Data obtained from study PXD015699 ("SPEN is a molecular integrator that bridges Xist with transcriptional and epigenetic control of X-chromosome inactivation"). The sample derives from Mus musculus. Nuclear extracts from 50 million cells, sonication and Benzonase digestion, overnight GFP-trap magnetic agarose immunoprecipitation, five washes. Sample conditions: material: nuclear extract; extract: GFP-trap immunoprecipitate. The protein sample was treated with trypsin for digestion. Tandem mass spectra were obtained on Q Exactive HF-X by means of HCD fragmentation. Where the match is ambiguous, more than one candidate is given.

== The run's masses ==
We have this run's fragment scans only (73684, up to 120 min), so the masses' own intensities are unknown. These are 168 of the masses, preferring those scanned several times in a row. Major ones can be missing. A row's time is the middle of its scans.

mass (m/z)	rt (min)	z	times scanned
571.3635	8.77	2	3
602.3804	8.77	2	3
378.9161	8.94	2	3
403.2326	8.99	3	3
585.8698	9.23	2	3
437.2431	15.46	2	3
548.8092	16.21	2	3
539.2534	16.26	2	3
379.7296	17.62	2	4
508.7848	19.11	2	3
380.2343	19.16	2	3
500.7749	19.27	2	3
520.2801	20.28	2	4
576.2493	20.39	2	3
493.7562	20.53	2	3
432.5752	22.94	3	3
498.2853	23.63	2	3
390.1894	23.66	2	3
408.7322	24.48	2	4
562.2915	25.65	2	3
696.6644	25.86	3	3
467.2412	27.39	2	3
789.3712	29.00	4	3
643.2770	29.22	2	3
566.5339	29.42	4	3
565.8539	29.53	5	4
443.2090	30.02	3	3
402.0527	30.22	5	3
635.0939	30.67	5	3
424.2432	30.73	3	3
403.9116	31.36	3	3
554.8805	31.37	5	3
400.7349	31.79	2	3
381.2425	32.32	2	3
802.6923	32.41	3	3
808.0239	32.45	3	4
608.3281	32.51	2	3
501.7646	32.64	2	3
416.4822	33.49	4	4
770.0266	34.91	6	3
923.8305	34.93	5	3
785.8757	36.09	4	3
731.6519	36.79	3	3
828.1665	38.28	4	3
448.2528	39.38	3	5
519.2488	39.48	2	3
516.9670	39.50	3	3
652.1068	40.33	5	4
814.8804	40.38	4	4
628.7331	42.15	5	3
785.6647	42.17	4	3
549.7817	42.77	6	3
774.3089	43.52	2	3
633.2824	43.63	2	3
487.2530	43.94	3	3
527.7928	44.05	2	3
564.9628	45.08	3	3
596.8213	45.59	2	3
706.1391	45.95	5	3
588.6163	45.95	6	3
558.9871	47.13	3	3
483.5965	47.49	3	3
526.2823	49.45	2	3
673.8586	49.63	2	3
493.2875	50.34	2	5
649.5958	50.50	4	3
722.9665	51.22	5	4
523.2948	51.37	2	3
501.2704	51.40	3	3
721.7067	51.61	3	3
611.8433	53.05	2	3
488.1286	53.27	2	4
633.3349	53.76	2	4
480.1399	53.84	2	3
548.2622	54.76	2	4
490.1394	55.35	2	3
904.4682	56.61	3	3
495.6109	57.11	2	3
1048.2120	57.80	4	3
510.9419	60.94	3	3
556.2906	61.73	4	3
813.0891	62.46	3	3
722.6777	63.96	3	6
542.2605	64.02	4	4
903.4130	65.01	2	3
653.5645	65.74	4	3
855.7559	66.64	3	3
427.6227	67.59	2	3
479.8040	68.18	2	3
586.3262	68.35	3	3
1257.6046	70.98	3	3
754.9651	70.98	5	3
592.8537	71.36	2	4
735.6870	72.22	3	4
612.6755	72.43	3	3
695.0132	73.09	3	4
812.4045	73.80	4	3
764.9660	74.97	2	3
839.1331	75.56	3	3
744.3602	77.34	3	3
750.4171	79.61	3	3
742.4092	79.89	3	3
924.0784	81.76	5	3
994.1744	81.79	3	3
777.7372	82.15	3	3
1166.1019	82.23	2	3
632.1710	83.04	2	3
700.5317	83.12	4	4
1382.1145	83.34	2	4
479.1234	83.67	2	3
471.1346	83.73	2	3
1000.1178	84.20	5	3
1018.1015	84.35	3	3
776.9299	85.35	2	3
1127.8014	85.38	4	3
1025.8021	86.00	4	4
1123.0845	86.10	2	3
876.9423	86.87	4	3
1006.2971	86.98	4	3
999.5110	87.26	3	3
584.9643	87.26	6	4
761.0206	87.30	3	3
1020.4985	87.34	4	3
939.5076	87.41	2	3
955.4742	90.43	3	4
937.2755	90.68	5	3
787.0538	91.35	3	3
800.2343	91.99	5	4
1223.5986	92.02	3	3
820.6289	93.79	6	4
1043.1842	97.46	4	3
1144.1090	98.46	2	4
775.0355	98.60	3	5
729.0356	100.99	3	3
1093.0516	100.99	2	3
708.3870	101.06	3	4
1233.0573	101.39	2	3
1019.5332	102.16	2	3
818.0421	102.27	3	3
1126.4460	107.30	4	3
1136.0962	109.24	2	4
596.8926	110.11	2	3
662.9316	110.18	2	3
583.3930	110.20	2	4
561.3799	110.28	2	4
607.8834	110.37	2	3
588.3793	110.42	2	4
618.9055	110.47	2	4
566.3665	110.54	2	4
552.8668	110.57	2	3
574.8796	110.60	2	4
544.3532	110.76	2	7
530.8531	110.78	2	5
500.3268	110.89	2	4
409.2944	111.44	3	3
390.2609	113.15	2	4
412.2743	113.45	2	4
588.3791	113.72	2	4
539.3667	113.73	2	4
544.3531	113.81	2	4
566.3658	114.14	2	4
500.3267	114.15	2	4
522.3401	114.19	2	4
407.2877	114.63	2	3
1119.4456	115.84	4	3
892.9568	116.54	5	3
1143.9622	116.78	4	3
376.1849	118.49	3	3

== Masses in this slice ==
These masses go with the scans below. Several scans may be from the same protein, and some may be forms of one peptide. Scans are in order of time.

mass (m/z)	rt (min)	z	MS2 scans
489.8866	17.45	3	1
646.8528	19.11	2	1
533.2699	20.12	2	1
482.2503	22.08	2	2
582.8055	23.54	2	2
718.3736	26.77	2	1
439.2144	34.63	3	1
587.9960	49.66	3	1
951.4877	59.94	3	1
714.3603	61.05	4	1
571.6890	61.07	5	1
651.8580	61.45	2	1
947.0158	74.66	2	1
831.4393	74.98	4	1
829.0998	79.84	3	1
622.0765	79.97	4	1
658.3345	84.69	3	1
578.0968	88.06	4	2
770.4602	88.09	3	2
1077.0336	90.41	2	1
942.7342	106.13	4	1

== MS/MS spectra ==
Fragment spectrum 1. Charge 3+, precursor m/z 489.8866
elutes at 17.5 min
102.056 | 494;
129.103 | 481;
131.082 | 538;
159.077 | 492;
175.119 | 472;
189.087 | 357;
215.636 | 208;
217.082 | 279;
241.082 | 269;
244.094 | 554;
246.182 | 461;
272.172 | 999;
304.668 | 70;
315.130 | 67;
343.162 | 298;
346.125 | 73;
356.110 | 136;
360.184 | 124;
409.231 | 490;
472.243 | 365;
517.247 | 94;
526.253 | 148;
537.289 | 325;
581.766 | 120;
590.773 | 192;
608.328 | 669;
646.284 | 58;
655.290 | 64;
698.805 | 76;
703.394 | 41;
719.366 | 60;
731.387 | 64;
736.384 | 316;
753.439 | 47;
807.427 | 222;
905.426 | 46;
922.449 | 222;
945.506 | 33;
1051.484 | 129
Peaks accounted for:
175.12: y(1) +R
272.17: y(2) +P
409.23: y(3) +H
537.29: y(4) +Q
608.33: y(5) +A
304.67: y(5)^2
736.38: y(6) +Q
807.43: y(7) +A
922.45: y(8) +D
1051.48: y(9) +E
526.25: y(9)^2
590.77: y(10)^2 +E
655.29: y(11)^2 +E
698.81: y(12)^2 +S
159.08: b(2) +AS
719.37: y(6)-NH3
360.18: y(6)-NH3^2
905.43: y(8)-NH3
517.25: y(9)-H2O^2
581.77: y(10)-H2O^2
646.28: y(11)-H2O^2
131.08: a(2)
189.09: int SE-CO
217.08: int SE
315.13: int DAQ
346.13: int SEE
102.06: immonium E
Putative IDs:
1) ASEEEDAQAQHPR [99%]
From: Ankyrin repeat domain-containing protein 11 (Ankrd11, E9Q4F7)

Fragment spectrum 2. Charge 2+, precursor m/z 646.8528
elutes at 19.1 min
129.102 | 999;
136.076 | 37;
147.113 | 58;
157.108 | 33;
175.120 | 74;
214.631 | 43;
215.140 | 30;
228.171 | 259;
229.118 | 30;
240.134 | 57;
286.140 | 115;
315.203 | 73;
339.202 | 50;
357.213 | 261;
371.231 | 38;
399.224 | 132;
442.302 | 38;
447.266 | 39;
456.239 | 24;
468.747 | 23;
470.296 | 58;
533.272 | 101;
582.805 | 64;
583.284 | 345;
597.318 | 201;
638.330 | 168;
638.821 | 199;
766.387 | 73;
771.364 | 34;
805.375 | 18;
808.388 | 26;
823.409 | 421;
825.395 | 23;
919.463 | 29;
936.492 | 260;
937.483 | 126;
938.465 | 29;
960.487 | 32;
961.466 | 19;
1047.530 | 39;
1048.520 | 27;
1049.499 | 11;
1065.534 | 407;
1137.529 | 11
Peaks accounted for:
147.11: y(1) +K
447.27: y(4) +SGR
766.39: y(7) +STM
823.41: y(8) +G
936.49: y(9) +I
468.75: y(9)^2
1065.53: y(10) +E
533.27: y(10)^2
597.32: y(11)^2 +K
228.17: b(2) +VK
357.21: b(3) +E
470.30: b(4) +I
129.10: y(1)-H2O
919.46: y(9)-NH3
1047.53: y(10)-H2O
339.20: b(3)-H2O
442.30: a(4)
371.23: int KEI
Putative IDs:
1) VKEIGSTMSGRK [99%]
From: Histone deacetylase complex subunit SAP18 (Sap18, O55128)

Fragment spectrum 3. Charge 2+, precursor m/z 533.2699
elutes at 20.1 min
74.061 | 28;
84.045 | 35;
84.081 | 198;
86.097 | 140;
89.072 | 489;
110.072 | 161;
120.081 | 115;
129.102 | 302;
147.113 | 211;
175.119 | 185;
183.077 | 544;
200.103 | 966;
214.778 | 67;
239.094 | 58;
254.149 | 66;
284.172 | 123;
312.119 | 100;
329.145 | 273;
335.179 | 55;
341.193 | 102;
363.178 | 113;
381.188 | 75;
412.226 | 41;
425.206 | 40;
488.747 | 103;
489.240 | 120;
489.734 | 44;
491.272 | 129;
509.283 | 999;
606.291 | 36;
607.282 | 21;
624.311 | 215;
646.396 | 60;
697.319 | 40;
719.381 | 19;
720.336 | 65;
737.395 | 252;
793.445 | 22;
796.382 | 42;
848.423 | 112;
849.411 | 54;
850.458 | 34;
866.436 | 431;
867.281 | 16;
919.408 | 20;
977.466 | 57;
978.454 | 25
Peaks accounted for:
147.11: y(1) +K
284.17: y(2) +H
341.19: y(3) +G
412.23: y(4) +A
509.28: y(5) +P
624.31: y(6) +D
737.40: y(7) +L
866.44: y(8) +E
200.10: b(2) +AQ
329.15: b(3) +E
129.10: y(1)-H2O
607.28: y(6)-NH3
719.38: y(7)-H2O
848.42: y(8)-H2O
849.41: y(8)-NH3
977.47: y(9)-NH3
488.75: y(9)-H2O^2
489.24: y(9)-NH3^2
183.08: b(2)-NH3
312.12: b(3)-NH3
425.21: b(4)-NH3
363.18: int PAGH
84.05: immonium E-H2O
84.08: immonium K-NH3
86.10: immonium L/I
110.07: immonium H
Putative IDs:
1) AQELDPAGHK [99%]
From: Ankyrin repeat domain-containing protein 11 (Ankrd11, E9Q4F7)

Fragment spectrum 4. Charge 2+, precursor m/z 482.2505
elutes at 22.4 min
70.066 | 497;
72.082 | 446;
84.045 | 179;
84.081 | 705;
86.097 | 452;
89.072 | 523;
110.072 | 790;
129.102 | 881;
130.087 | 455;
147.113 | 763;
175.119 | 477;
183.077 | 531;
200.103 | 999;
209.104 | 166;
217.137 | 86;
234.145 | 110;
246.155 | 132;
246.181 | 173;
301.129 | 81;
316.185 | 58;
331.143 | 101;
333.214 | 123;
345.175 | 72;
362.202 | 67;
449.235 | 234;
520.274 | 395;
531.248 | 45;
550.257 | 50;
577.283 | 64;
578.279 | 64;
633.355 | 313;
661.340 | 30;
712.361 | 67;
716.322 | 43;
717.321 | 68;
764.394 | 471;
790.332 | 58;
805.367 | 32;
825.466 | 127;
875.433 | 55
Peaks accounted for:
147.11: y(1) +K
234.15: y(2) +S
362.20: y(3) +Q
449.24: y(4) +S
520.27: y(5) +A
633.36: y(6) +L
764.39: y(7) +M
200.10: b(2) +AQ
331.14: b(3) +M
129.10: y(1)-H2O
130.09: y(1)-NH3
345.18: y(3)-NH3
875.43: y(8)-NH3
183.08: b(2)-NH3
84.05: immonium Q-NH3
84.08: immonium K-NH3
86.10: immonium L/I
Putative IDs:
1) AQMLASQSK [99%]
From: Ankyrin repeat domain-containing protein 11 (Ankrd11, E9Q4F7)

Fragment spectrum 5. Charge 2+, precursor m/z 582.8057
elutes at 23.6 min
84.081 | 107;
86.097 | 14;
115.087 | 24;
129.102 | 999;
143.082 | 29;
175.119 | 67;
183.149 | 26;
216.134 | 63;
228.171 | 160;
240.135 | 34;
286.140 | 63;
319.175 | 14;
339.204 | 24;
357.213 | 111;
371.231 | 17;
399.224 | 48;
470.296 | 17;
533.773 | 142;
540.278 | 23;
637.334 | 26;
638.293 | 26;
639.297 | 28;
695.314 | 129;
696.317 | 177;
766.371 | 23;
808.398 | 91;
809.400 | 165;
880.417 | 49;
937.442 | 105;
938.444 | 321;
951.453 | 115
Relative to scan 2, this peptide measures about 128.09 Da lighter. Recurring here: scan 2's b(2), b(3) and b(4). Shifted by that mass: that scan's y(4) to 319.18 (y(3) here), y(7) to 638.29 (y(6) here), y(8) to 695.31 (y(7) here), y(9) to 808.40 (y(8) here), y(10) to 937.44 (y(9) here).
Peaks accounted for:
175.12: y(1) +R
319.18: y(3) +SG
638.29: y(6) +STM
695.31: y(7) +G
808.40: y(8) +I
937.44: y(9) +E
228.17: b(2) +VK
357.21: b(3) +E
470.30: b(4) +I
339.20: b(3)-H2O
371.23: int KEI
84.08: immonium K-NH3
86.10: immonium L/I
Putative IDs:
1) VKEIGSTMSGR [99%]
From: Histone deacetylase complex subunit SAP18 (Sap18, O55128)

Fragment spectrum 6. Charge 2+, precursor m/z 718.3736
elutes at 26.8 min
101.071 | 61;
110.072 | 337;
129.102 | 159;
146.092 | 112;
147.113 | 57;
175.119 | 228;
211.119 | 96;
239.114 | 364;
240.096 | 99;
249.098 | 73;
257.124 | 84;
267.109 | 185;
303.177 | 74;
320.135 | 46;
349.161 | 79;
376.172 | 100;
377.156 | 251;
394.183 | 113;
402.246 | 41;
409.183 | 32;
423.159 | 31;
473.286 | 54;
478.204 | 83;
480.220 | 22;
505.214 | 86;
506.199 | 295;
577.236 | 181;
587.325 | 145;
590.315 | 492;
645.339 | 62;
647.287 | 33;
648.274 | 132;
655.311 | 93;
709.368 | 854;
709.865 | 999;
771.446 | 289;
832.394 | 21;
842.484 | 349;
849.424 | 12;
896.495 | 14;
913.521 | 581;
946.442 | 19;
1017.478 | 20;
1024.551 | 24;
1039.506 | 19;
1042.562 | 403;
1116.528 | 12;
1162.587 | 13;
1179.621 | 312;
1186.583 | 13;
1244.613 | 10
Peaks accounted for:
175.12: y(1) +R
303.18: y(2) +Q
402.25: y(3) +V
473.29: y(4) +A
587.33: y(5) +N
771.45: y(7) +AL
842.48: y(8) +A
913.52: y(9) +A
1042.56: y(10) +E
1179.62: y(11) +H
590.32: y(11)^2
257.12: b(2) +QQ
394.18: b(3) +H
849.42: b(8)
896.50: y(9)-NH3
1024.55: y(10)-H2O
1162.59: y(11)-NH3
645.34: y(12)-H2O^2
239.11: b(2)-H2O
240.10: b(2)-NH3
376.17: b(3)-H2O
377.16: b(3)-NH3
505.21: b(4)-H2O
506.20: b(4)-NH3
577.24: b(5)-NH3
647.29: b(6)-H2O
648.27: b(6)-NH3
832.39: b(8)-NH3
946.44: b(9)-NH3
1017.48: b(10)-NH3
101.07: a(1)
709.37: prec-H2O^2
709.87: prec-NH3^2
249.10: int HE-H2O
267.11: int HE
409.18: int HEAA
110.07: immonium H
Putative IDs:
1) QQHEAAALNAVQR [99%]
From: Ankyrin repeat domain-containing protein 11 (Ankrd11, E9Q4F7)

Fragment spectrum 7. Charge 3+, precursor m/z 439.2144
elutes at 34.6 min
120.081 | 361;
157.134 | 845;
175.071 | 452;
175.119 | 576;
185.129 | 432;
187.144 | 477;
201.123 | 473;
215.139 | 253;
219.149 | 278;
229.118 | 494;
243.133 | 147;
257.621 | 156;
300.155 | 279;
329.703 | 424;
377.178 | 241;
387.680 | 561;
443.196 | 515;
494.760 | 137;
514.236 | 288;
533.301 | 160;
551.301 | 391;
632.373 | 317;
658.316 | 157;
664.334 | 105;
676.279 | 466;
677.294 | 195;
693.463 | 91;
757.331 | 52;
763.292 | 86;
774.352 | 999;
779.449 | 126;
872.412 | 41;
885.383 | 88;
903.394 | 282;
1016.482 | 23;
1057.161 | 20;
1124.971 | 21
Peaks accounted for:
175.12: y(1) +R
377.18: y(3) +SD
514.24: y(4) +H
257.62: y(4)^2
677.29: y(5) +Y
774.35: y(6) +P
387.68: y(6)^2
903.39: y(7) +E
1016.48: y(8) +I
229.12: b(2) +LD
300.16: b(3) +A
757.33: y(6)-NH3
885.38: y(7)-H2O
443.20: y(7)-H2O^2
201.12: a(2)
658.32: prec^2
157.13: int AI-CO
185.13: int AI
215.14: int IE-CO
243.13: int IE
Putative IDs:
1) LDAIEPYHSDR [99%]
From: Ankyrin repeat domain-containing protein 11 (Ankrd11, E9Q4F7)

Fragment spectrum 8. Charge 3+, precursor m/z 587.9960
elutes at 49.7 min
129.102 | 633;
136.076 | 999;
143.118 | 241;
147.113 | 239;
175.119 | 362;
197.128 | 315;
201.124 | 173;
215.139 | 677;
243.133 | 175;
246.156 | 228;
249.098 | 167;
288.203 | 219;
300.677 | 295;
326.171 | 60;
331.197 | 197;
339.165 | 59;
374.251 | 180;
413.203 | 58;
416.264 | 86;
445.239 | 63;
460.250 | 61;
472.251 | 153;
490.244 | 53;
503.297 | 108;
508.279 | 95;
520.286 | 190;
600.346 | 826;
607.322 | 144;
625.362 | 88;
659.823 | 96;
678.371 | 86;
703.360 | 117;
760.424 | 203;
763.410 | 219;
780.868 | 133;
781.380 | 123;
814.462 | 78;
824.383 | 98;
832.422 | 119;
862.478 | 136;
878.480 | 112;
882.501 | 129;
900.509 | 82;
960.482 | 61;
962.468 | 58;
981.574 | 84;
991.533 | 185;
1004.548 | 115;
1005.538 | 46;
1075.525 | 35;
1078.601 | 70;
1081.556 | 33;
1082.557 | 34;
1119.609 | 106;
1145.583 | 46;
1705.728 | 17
Peaks accounted for:
147.11: y(1) +K
374.25: y(3) +AR
503.30: y(4) +E
600.35: y(5) +P
300.68: y(5)^2
763.41: y(6) +Y
862.48: y(7) +V
991.53: y(8) +E
1119.61: y(9) +K
760.42: y(13)^2
243.13: b(2) +EL
900.51: b(8)
129.10: y(1)-H2O
326.17: b(3)-H2O
413.20: b(4)-H2O
625.36: b(6)-H2O
882.50: b(8)-H2O
981.57: b(9)-H2O
215.14: a(2)
201.12: int SL
136.08: immonium Y
Putative IDs:
1) ELTSLVKEVYPEARK [99%]
From: Histone deacetylase complex subunit SAP18 (Sap18, O55128)

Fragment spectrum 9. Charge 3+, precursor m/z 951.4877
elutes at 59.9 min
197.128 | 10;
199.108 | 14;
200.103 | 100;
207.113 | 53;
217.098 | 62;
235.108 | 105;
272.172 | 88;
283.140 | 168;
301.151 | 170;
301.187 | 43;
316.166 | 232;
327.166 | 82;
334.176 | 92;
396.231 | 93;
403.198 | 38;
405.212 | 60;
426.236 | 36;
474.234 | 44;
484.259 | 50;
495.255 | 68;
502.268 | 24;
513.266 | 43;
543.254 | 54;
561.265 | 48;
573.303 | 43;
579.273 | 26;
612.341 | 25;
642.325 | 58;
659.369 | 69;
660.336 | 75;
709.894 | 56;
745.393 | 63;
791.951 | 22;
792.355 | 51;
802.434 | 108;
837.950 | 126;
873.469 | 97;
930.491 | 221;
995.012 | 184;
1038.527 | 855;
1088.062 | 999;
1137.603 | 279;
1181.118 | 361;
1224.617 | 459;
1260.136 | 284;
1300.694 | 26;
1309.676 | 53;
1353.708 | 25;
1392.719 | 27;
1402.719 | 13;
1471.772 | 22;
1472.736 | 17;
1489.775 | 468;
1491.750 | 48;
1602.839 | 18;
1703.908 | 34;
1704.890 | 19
Peaks accounted for:
659.37: y(11)^2
709.89: y(12)^2 +T
802.43: y(14)^2 +GQ
837.95: y(15)^2 +A
873.47: y(16)^2 +A
930.49: y(17)^2 +N
995.01: y(18)^2 +E
1038.53: y(19)^2 +S
1088.06: y(20)^2 +V
1137.60: y(21)^2 +V
1181.12: y(22)^2 +S
1224.62: y(23)^2 +S
1260.14: y(24)^2 +A
1309.68: y(25)^2 +V
235.11: b(2) +FS
334.18: b(3) +V
405.21: b(4) +A
579.27: b(6) +SS
1300.69: y(11)-NH3
217.10: b(2)-H2O
316.17: b(3)-H2O
474.23: b(5)-H2O
561.27: b(6)-H2O
660.34: b(7)-H2O
207.11: a(2)
199.11: int TP
200.10: int AAG
327.17: int QTP
513.27: int PISTN
Putative IDs:
1) FSVASSVVSENAAGQTPTRPISTNLYR [99%]
From: Ankyrin repeat domain-containing protein 11 (Ankrd11, E9Q4F7)

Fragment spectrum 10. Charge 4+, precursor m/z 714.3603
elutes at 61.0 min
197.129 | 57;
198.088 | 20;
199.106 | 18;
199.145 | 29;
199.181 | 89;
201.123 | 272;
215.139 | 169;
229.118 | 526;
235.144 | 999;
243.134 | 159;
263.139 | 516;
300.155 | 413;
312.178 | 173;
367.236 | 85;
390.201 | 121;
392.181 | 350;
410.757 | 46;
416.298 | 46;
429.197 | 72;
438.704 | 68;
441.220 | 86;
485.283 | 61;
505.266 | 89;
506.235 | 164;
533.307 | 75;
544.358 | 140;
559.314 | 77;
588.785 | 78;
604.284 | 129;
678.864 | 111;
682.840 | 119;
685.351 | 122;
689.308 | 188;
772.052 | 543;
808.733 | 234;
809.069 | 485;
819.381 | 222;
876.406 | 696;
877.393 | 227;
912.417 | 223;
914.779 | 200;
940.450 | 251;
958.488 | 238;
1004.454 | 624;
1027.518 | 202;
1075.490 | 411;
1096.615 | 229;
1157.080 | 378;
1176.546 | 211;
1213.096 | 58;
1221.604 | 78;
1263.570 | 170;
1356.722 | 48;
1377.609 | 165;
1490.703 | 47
Compared with scan 7, this peptide measures about 1538.79 Da heavier. Recurring here: scan 7's b(2) and b(3). Shifted by that mass, divided by the ion's charge: that scan's y(6)^2 to 1157.08 (y(18)^2 here).
Peaks accounted for:
416.30: y(3) +IRK
544.36: y(4) +Q
410.76: y(6)^2 +YL
1096.62: y(8) +FE
1356.72: y(10) +PY
678.86: y(10)^2
958.49: y(15)^2
1157.08: y(18)^2 +PYH
1221.60: y(19)^2 +E
229.12: b(2) +LD
300.16: b(3) +A
1213.10: y(19)-NH3^2
201.12: a(2)
429.20: int DAIE
Putative IDs:
1) LDAIEPYHSDRSNPYFEYLQIRK [90%]
From: Ankyrin repeat domain-containing protein 11 (Ankrd11, E9Q4F7)

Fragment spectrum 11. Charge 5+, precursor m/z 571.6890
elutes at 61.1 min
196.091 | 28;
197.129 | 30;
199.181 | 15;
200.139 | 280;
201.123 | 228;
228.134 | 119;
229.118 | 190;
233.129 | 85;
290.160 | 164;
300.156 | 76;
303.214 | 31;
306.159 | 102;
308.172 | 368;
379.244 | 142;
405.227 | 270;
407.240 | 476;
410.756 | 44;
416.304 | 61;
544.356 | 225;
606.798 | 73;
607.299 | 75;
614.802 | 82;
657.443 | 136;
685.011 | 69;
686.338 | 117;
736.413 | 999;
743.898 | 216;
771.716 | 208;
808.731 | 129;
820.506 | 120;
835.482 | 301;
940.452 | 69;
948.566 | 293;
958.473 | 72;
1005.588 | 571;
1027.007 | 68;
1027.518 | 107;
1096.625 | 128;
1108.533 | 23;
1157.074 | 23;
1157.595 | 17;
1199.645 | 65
Same neutral mass as scan 10, in a different charge state and at about the same time. The peaks in common include that scan's b(2), b(3), y(3), y(4), y(6)^2, y(8), y(15)^2 and y(18)^2.
Peaks accounted for:
303.21: y(2) +RK
416.30: y(3) +I
544.36: y(4) +Q
657.44: y(5) +L
820.51: y(6) +Y
410.76: y(6)^2
1096.63: y(8) +FE
958.47: y(15)^2
1027.01: y(16)^2 +H
685.01: y(16)^3
1108.53: y(17)^2 +Y
1157.07: y(18)^2 +P
771.72: y(18)^3
229.12: b(2) +LD
300.16: b(3) +A
200.14: y(3)-NH3^2
201.12: a(2)
1027.52: y(16)^2 13C
Putative IDs:
1) LDAIEPYHSDRSNPYFEYLQIRK [99%]
From: Ankyrin repeat domain-containing protein 11 (Ankrd11, E9Q4F7)
Another precursor seems to contribute: HGLVPFAFVR, charge 2, m/z 571.83; its peaks: b(3) 308.17, b(4) 407.24, y(6) 736.41, y(7) 835.48, y(8) 948.57, y(9) 1005.59

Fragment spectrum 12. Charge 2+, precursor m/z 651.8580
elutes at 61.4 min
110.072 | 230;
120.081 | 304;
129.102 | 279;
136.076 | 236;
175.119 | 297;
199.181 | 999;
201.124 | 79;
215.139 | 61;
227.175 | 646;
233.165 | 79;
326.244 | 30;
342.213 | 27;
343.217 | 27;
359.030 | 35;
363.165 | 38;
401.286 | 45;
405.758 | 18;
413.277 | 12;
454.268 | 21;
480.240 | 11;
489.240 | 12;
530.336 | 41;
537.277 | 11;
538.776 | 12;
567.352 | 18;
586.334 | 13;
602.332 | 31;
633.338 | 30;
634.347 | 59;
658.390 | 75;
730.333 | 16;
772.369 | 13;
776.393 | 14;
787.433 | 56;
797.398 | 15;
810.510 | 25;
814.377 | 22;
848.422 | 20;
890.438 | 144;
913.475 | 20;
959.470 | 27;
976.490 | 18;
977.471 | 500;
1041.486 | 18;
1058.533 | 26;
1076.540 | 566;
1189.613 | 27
Peaks accounted for:
175.12: y(1) +R
401.29: y(3) +IL
530.34: y(4) +E
658.39: y(5) +Q
787.43: y(6) +E
890.44: y(7) +C
977.47: y(8) +S
489.24: y(8)^2
1076.54: y(9) +V
538.78: y(9)^2
1189.61: y(10) +I
227.18: b(2) +LI
326.24: b(3) +V
413.28: b(4) +S
959.47: y(8)-H2O
480.24: y(8)-H2O^2
1058.53: y(9)-H2O
199.18: a(2)
Putative IDs:
1) LIVSCEQEILR [99%]
From: Ankyrin repeat domain-containing protein 11 (Ankrd11, E9Q4F7)

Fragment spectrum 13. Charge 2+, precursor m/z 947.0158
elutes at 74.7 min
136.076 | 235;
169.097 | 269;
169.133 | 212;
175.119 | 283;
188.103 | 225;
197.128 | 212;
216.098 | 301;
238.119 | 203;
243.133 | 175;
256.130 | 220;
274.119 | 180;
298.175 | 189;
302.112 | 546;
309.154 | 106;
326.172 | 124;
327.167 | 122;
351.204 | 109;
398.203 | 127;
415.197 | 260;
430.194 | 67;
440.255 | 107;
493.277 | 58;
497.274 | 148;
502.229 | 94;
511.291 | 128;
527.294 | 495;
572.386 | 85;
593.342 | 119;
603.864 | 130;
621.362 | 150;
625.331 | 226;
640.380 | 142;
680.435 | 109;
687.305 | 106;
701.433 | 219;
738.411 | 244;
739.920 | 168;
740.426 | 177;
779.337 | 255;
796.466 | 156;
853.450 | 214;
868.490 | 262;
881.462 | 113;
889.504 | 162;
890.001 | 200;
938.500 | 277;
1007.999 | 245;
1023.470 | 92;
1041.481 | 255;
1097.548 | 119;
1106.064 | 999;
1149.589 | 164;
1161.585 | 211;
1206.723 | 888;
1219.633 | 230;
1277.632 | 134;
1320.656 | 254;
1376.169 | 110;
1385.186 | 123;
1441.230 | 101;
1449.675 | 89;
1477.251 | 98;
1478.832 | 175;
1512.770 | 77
Peaks accounted for:
175.12: y(1) +R
527.29: y(5)
640.38: y(6) +L
868.49: y(8) +EV
1206.72: y(11) +PLK
603.86: y(11)^2
1478.83: y(14) +SGQ
739.92: y(14)^2
796.47: y(15)^2 +L
889.50: y(16)^2 +W
302.11: b(2) +DW
415.20: b(3) +L
502.23: b(4) +S
687.31: b(6) +GQ
274.12: a(2)
938.50: prec-NH3^2
238.12: int PAS-H2O
256.13: int PAS
680.44: int PLKEVL
740.43: y(14)^2 13C
890.00: y(16)^2 13C
Putative IDs:
1) DWLSGQPLKEVLPASPR [99%]
From: Ankyrin repeat domain-containing protein 11 (Ankrd11, E9Q4F7)

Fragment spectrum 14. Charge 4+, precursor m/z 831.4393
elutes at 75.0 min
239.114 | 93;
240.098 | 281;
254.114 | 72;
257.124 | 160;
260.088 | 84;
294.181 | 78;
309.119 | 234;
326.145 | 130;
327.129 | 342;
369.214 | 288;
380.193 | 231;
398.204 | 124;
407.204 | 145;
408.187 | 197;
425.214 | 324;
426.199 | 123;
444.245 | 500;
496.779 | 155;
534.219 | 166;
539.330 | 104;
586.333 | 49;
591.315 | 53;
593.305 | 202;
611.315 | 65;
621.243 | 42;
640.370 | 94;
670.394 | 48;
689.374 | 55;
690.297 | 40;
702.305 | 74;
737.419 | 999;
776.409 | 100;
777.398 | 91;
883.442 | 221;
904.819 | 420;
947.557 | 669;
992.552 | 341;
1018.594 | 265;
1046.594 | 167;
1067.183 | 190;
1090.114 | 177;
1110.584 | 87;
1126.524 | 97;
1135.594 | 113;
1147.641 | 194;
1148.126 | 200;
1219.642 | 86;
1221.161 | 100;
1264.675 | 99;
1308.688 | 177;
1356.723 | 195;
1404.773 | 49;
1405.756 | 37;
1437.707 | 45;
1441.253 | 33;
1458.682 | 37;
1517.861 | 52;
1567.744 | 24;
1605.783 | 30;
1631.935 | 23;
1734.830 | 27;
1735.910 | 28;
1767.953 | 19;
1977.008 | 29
Peaks accounted for:
444.25: y(4)
640.37: y(6) +PV
737.42: y(7) +P
369.21: y(7)^2
947.56: y(9) +PL
1018.59: y(10) +A
1404.77: y(13) +EEK
1517.86: y(14) +L
1046.59: y(19)^2
1090.11: y(20)^2 +S
1221.16: y(22)^2 +FD
1264.68: y(23)^2 +S
1356.72: y(25)^2 +PS
904.82: y(25)^3
257.12: b(2) +QQ
611.32: b(6)
239.11: b(2)-H2O
240.10: b(2)-NH3
326.15: b(3)-H2O
327.13: b(3)-NH3
425.21: b(4)-H2O
426.20: b(4)-NH3
593.31: b(6)-H2O
777.40: b(8)-H2O
1126.52: b(11)-H2O
294.18: int PPV
534.22: int PSSFD
591.32: int PPVPAE
Putative IDs:
1) QQSVPAPSSFDSPVQHLLEEKAPLPPVPAEK [90%]
From: Ankyrin repeat domain-containing protein 11 (Ankrd11, E9Q4F7)

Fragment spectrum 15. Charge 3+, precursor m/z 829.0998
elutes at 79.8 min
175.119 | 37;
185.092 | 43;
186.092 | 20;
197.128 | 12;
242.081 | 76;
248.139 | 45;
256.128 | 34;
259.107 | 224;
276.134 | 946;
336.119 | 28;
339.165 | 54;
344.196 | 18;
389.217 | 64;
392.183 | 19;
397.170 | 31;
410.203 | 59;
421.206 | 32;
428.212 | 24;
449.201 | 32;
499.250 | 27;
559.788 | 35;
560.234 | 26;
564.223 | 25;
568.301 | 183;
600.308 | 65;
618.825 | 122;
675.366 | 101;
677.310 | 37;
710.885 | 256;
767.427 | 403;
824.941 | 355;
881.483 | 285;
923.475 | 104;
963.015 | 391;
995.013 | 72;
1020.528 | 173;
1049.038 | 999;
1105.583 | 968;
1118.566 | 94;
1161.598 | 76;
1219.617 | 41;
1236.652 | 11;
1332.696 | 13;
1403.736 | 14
Peaks accounted for:
175.12: y(1) +R
600.31: y(6)
568.30: y(11)^2
1236.65: y(12) +T
618.83: y(12)^2
675.37: y(13)^2 +I
710.89: y(14)^2 +A
767.43: y(15)^2 +I
824.94: y(16)^2 +D
881.48: y(17)^2 +L
963.02: y(18)^2 +Y
1020.53: y(19)^2 +D
1049.04: y(20)^2 +G
1105.58: y(21)^2 +I
276.13: b(2) +FQ
389.22: b(3) +I
923.48: y(9)-H2O
559.79: y(11)-NH3^2
1219.62: y(12)-NH3
1403.74: y(14)-NH3
259.11: b(2)-NH3
248.14: a(2)
185.09: int PS
336.12: int GDY
392.18: int DYL
410.20: int TPPN
449.20: int IGDY
Putative IDs:
1) FQIGDYLDIAITPPNRAPPSSGR [99%]
From: Histone deacetylase complex subunit SAP18 (Sap18, O55128)

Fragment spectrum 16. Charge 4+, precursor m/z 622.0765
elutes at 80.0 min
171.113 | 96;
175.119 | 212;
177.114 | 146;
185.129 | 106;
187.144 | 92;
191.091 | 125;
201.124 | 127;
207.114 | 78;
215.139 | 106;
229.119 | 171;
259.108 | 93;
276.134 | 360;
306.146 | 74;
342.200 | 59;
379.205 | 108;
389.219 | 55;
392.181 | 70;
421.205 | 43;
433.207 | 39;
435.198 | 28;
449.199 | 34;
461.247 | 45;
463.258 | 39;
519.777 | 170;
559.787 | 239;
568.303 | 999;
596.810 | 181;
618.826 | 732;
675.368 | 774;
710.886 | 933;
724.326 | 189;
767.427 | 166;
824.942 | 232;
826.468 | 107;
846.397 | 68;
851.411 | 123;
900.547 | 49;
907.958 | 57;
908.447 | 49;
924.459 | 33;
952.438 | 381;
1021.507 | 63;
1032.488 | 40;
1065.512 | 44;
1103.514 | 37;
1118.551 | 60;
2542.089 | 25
The same neutral mass as scan 15, at another charge and at about the same time. Recurring here: scan 15's b(3), y(1), y(11)^2, y(12)^2, y(13)^2, y(14)^2, y(15)^2 and y(16)^2.
Peaks accounted for:
175.12: y(1) +R
519.78: y(10)^2
568.30: y(11)^2 +P
379.21: y(11)^3
618.83: y(12)^2 +T
675.37: y(13)^2 +I
710.89: y(14)^2 +A
767.43: y(15)^2 +I
824.94: y(16)^2 +D
276.13: b(2) +FQ
389.22: b(3) +I
724.33: b(6) +GDY
952.44: b(8) +LD
1065.51: b(9) +I
924.46: y(9)-NH3
1021.51: y(10)-NH3
559.79: y(11)-NH3^2
259.11: b(2)-NH3
1118.55: b(10)-H2O
171.11: int IG
185.13: int IA
187.14: int IT-CO
201.12: int LD-CO
215.14: int IT
229.12: int LD
342.20: int LDI
392.18: int DYL
Putative IDs:
1) FQIGDYLDIAITPPNRAPPSSGR [99%]
From: Histone deacetylase complex subunit SAP18 (Sap18, O55128)

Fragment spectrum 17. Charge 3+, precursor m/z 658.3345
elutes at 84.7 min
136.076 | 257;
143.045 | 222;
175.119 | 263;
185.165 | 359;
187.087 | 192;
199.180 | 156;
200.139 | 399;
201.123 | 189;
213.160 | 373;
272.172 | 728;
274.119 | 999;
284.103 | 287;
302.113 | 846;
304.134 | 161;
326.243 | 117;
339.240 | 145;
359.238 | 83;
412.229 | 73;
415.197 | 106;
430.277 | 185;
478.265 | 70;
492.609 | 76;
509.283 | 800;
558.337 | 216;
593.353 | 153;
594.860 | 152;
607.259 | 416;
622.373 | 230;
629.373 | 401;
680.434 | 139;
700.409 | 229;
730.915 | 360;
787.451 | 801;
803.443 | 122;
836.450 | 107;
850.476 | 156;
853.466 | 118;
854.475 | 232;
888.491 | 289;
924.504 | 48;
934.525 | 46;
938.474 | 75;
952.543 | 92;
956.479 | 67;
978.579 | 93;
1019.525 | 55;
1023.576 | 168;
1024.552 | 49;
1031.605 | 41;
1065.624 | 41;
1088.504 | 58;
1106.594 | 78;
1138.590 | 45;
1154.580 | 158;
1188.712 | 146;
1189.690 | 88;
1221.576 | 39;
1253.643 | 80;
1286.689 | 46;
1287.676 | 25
Relative to scan 13, this peptide measures about 79.96 Da heavier. The peaks in common include scan 13's b(2), b(3) and y(1). Moved by the same mass, divided by the ion's charge: that scan's y(5) to 607.26, y(11) to 1286.69, y(15)^2 to 836.45.
Peaks accounted for:
175.12: y(1) +R
272.17: y(2) +P
607.26: y(5) +PAS(+79.97)
304.13: y(5)^2
1286.69: y(11)
836.45: y(15)^2
302.11: b(2) +DW
415.20: b(3) +L
1154.58: b(10)
1253.64: b(11) +V
412.23: y(4)-H3PO4
509.28: y(5)-H3PO4
622.37: y(6)-H3PO4
850.48: y(8)-H3PO4
978.58: y(9)-H3PO4
1188.71: y(11)-H3PO4
594.86: y(11)-H3PO4^2
730.92: y(14)-H3PO4^2
787.45: y(15)-H3PO4^2
284.10: b(2)-H2O
274.12: a(2)
185.17: int VL-CO
201.12: int LS
213.16: int VL
339.24: int PLK
680.43: int PLKEVL
Putative IDs:
1) DWLSGQPLKEVLPAS(+79.97)PR [98%]
From: Ankyrin repeat domain-containing protein 11 (Ankrd11, E9Q4F7)

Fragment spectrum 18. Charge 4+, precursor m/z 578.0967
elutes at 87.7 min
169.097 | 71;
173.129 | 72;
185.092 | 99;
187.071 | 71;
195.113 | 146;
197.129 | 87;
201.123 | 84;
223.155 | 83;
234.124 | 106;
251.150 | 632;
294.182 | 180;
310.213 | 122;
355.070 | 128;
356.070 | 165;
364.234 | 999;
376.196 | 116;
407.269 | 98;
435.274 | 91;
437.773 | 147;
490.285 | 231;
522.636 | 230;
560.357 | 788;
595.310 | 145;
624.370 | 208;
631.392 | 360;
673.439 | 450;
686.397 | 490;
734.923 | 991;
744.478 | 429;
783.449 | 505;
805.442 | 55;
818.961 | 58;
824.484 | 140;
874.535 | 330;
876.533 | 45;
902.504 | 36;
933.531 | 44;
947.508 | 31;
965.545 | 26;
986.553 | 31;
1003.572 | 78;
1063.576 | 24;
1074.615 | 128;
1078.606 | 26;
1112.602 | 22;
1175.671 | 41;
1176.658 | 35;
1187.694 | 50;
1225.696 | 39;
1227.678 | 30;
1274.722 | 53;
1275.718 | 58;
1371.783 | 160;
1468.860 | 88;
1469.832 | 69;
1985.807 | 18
Peaks accounted for:
294.18: y(2) +FK
407.27: y(3) +L
874.54: y(7)
437.77: y(7)^2
1003.57: y(8) +E
1074.62: y(9) +A
1187.69: y(10) +L
1274.72: y(11) +S
1371.78: y(12) +P
686.40: y(12)^2
1468.86: y(13) +P
734.92: y(13)^2
490.29: y(13)^3
783.45: y(14)^2 +P
522.64: y(14)^3
818.96: y(15)^2 +A
251.15: b(2) +LH
364.23: b(3) +I
560.36: b(5) +PV
673.44: b(6) +I
744.48: b(7) +A
986.55: y(8)-NH3
223.16: a(2)
169.10: int AP
173.13: int SL-CO
185.09: int PS
195.11: int PP
197.13: int PV
201.12: int SL
310.21: int IPV
595.31: int PPSLAE
1275.72: y(11) 13C
Putative IDs:
1) LHIPVIAPPPSLAEPLKELFK [99%]
From: Ankyrin repeat domain-containing protein 11 (Ankrd11, E9Q4F7)

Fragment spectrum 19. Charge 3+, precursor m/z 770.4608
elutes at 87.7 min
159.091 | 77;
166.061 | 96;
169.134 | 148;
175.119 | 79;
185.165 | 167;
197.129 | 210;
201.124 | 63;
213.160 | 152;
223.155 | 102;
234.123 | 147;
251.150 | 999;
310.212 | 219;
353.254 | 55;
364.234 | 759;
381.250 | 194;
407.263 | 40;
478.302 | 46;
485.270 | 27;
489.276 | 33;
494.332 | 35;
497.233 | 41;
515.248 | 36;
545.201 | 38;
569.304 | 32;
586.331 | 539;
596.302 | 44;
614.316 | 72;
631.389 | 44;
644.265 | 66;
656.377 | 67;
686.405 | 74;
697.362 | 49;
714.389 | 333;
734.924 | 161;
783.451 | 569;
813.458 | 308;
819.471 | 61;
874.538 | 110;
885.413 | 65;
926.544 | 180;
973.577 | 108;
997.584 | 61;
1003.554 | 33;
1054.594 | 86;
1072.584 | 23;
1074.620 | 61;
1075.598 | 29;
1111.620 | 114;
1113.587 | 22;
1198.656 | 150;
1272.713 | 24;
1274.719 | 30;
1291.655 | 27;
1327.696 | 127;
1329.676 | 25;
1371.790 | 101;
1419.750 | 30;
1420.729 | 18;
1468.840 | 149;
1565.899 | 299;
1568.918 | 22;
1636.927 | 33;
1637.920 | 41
Same neutral mass as scan 18, in a different charge state and at about the same time. The peaks in common include scan 18's y(3), y(7), y(9), y(12), y(12)^2, y(13), y(13)^2 and y(14)^2.
Peaks accounted for:
407.26: y(3) +LFK
874.54: y(7)
1074.62: y(9) +AE
1371.79: y(12) +PSL
686.41: y(12)^2
1468.84: y(13) +P
734.92: y(13)^2
1565.90: y(14) +P
783.45: y(14)^2
1636.93: y(15) +A
973.58: y(18)^2 +PVI
251.15: b(2) +LH
364.23: b(3) +I
223.16: a(2)
169.13: int PV-CO
185.17: int VI-CO
197.13: int PV
201.12: int SL
213.16: int VI
310.21: int IPV
381.25: int PVIA
478.30: int PVIAP
1637.92: y(15) 13C
Putative IDs:
1) LHIPVIAPPPSLAEPLKELFK [99%]
From: Ankyrin repeat domain-containing protein 11 (Ankrd11, E9Q4F7)

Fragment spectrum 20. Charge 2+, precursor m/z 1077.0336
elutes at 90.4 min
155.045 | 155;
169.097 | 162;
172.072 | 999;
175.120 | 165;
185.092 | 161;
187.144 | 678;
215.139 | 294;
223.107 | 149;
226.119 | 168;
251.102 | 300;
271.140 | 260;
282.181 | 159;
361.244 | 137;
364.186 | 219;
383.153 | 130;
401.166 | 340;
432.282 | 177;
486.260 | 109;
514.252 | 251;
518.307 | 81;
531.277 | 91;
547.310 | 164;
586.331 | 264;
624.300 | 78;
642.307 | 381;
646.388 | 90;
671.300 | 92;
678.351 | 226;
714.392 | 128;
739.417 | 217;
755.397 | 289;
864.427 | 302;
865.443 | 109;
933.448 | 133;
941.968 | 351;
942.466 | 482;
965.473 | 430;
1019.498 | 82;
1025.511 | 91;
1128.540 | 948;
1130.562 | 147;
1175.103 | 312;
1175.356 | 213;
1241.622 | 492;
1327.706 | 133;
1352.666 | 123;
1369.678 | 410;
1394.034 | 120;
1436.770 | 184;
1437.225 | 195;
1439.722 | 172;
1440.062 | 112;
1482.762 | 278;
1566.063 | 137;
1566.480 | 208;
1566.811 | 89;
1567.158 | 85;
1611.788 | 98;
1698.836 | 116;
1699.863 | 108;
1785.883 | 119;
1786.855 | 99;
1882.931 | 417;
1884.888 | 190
Peaks accounted for:
361.24: y(3) +TLK
432.28: y(4) +A
547.31: y(5) +D
678.35: y(6) +M
864.43: y(7) +W
965.47: y(8) +T
1128.54: y(9) +Y
1241.62: y(10) +I
1369.68: y(11) +Q
1482.76: y(12) +L
1698.84: y(14) +SE
1785.88: y(15) +S
1882.93: y(16) +P
941.97: y(16)^2
172.07: b(2) +GN
271.14: b(3) +V
671.30: b(7)
1352.67: y(11)-NH3
933.45: y(16)-NH3^2
155.05: b(2)-NH3
185.09: int PS
187.14: int TL-CO
215.14: int TL
401.17: int PSSE
514.25: int PSSEL
642.31: int PSSELQ
942.47: y(16)^2 13C
Putative IDs:
1) GNVPSSELQIYTWMDATLK [99%]
From: Histone deacetylase complex subunit SAP18 (Sap18, O55128)

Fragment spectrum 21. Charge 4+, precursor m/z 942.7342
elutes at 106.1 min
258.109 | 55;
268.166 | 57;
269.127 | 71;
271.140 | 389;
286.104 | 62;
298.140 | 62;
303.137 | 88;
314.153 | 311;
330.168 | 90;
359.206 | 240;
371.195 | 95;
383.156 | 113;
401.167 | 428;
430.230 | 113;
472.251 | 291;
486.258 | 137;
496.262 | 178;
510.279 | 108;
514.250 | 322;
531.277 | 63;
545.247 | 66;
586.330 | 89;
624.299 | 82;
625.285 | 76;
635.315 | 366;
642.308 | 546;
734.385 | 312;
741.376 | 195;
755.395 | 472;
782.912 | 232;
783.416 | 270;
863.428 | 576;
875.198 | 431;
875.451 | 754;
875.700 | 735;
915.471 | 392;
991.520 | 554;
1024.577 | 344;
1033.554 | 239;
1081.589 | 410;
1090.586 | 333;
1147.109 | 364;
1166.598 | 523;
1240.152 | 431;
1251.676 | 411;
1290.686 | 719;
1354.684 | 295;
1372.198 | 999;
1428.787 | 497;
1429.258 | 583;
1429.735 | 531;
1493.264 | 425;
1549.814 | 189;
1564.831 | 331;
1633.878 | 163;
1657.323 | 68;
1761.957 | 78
Peaks accounted for:
472.25: y(4)
635.32: y(5) +Y
734.39: y(6) +V
863.43: y(7) +E
991.52: y(8) +K
496.26: y(8)^2
1090.59: y(9) +V
1290.69: y(11) +SL
1633.88: y(14) +ELT
1761.96: y(15) +K
1081.59: y(19)^2
1147.11: y(20)^2 +M
1240.15: y(21)^2 +W
1372.20: y(23)^2 +YT
1166.60: y(30)^3
875.20: y(30)^4
271.14: b(3) +GNV
298.14: int PEA
330.17: int SEL
371.20: int ELQ
401.17: int PSSE
514.25: int PSSEL
642.31: int PSSELQ
875.45: y(30)^4 13C
875.70: y(30)^4 13C2
Putative IDs:
1) GNVPSSELQIYTWMDATLKELTSLVKEVYPEAR [90%]
From: Histone deacetylase complex subunit SAP18 (Sap18, O55128)

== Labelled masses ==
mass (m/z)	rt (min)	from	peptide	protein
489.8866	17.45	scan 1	ASEEEDAQAQHPR	Ankrd11
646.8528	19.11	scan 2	VKEIGSTMSGRK	Sap18
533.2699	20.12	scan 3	AQELDPAGHK	Ankrd11
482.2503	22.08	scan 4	AQMLASQSK	Ankrd11
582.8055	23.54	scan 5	VKEIGSTMSGR	Sap18
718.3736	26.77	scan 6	QQHEAAALNAVQR	Ankrd11
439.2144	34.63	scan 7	LDAIEPYHSDR	Ankrd11
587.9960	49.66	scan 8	ELTSLVKEVYPEARK	Sap18
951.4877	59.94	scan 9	FSVASSVVSENAAGQTPTRPISTNLYR	Ankrd11
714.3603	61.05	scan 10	LDAIEPYHSDRSNPYFEYLQIRK	Ankrd11
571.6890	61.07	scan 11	LDAIEPYHSDRSNPYFEYLQIRK	Ankrd11
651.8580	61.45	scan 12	LIVSCEQEILR	Ankrd11
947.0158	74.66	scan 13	DWLSGQPLKEVLPASPR	Ankrd11
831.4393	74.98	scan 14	QQSVPAPSSFDSPVQHLLEEKAPLPPVPAEK	Ankrd11
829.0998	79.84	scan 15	FQIGDYLDIAITPPNRAPPSSGR	Sap18
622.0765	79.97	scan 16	FQIGDYLDIAITPPNRAPPSSGR	Sap18
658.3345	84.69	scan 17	DWLSGQPLKEVLPAS(+79.97)PR	Ankrd11
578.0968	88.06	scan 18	LHIPVIAPPPSLAEPLKELFK	Ankrd11
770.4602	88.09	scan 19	LHIPVIAPPPSLAEPLKELFK	Ankrd11
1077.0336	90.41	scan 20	GNVPSSELQIYTWMDATLK	Sap18
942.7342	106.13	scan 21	GNVPSSELQIYTWMDATLKELTSLVKEVYPEAR	Sap18

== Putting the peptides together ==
- Scans 1, 3, 4, 6, 7, 9, 10, 11, 12, 13, 14, 17, 18 and 19: 11 peptides of Ankyrin repeat domain-containing protein 11 (Ankrd11, E9Q4F7). These scans cover residues 1662-1678, 1748-1774, 1797-1827, 2323-2331, 2353-2365, 2404-2426, 2466-2486, 2506-2516, 2589-2601 and 2608-2617 of its 2643 residues.
- Scans 2, 5, 8, 15, 16, 20 and 21: 6 peptides of Histone deacetylase complex subunit SAP18 (Sap18, O55128). These scans cover residues 49-82, 103-114 and 127-149 of its 153 residues.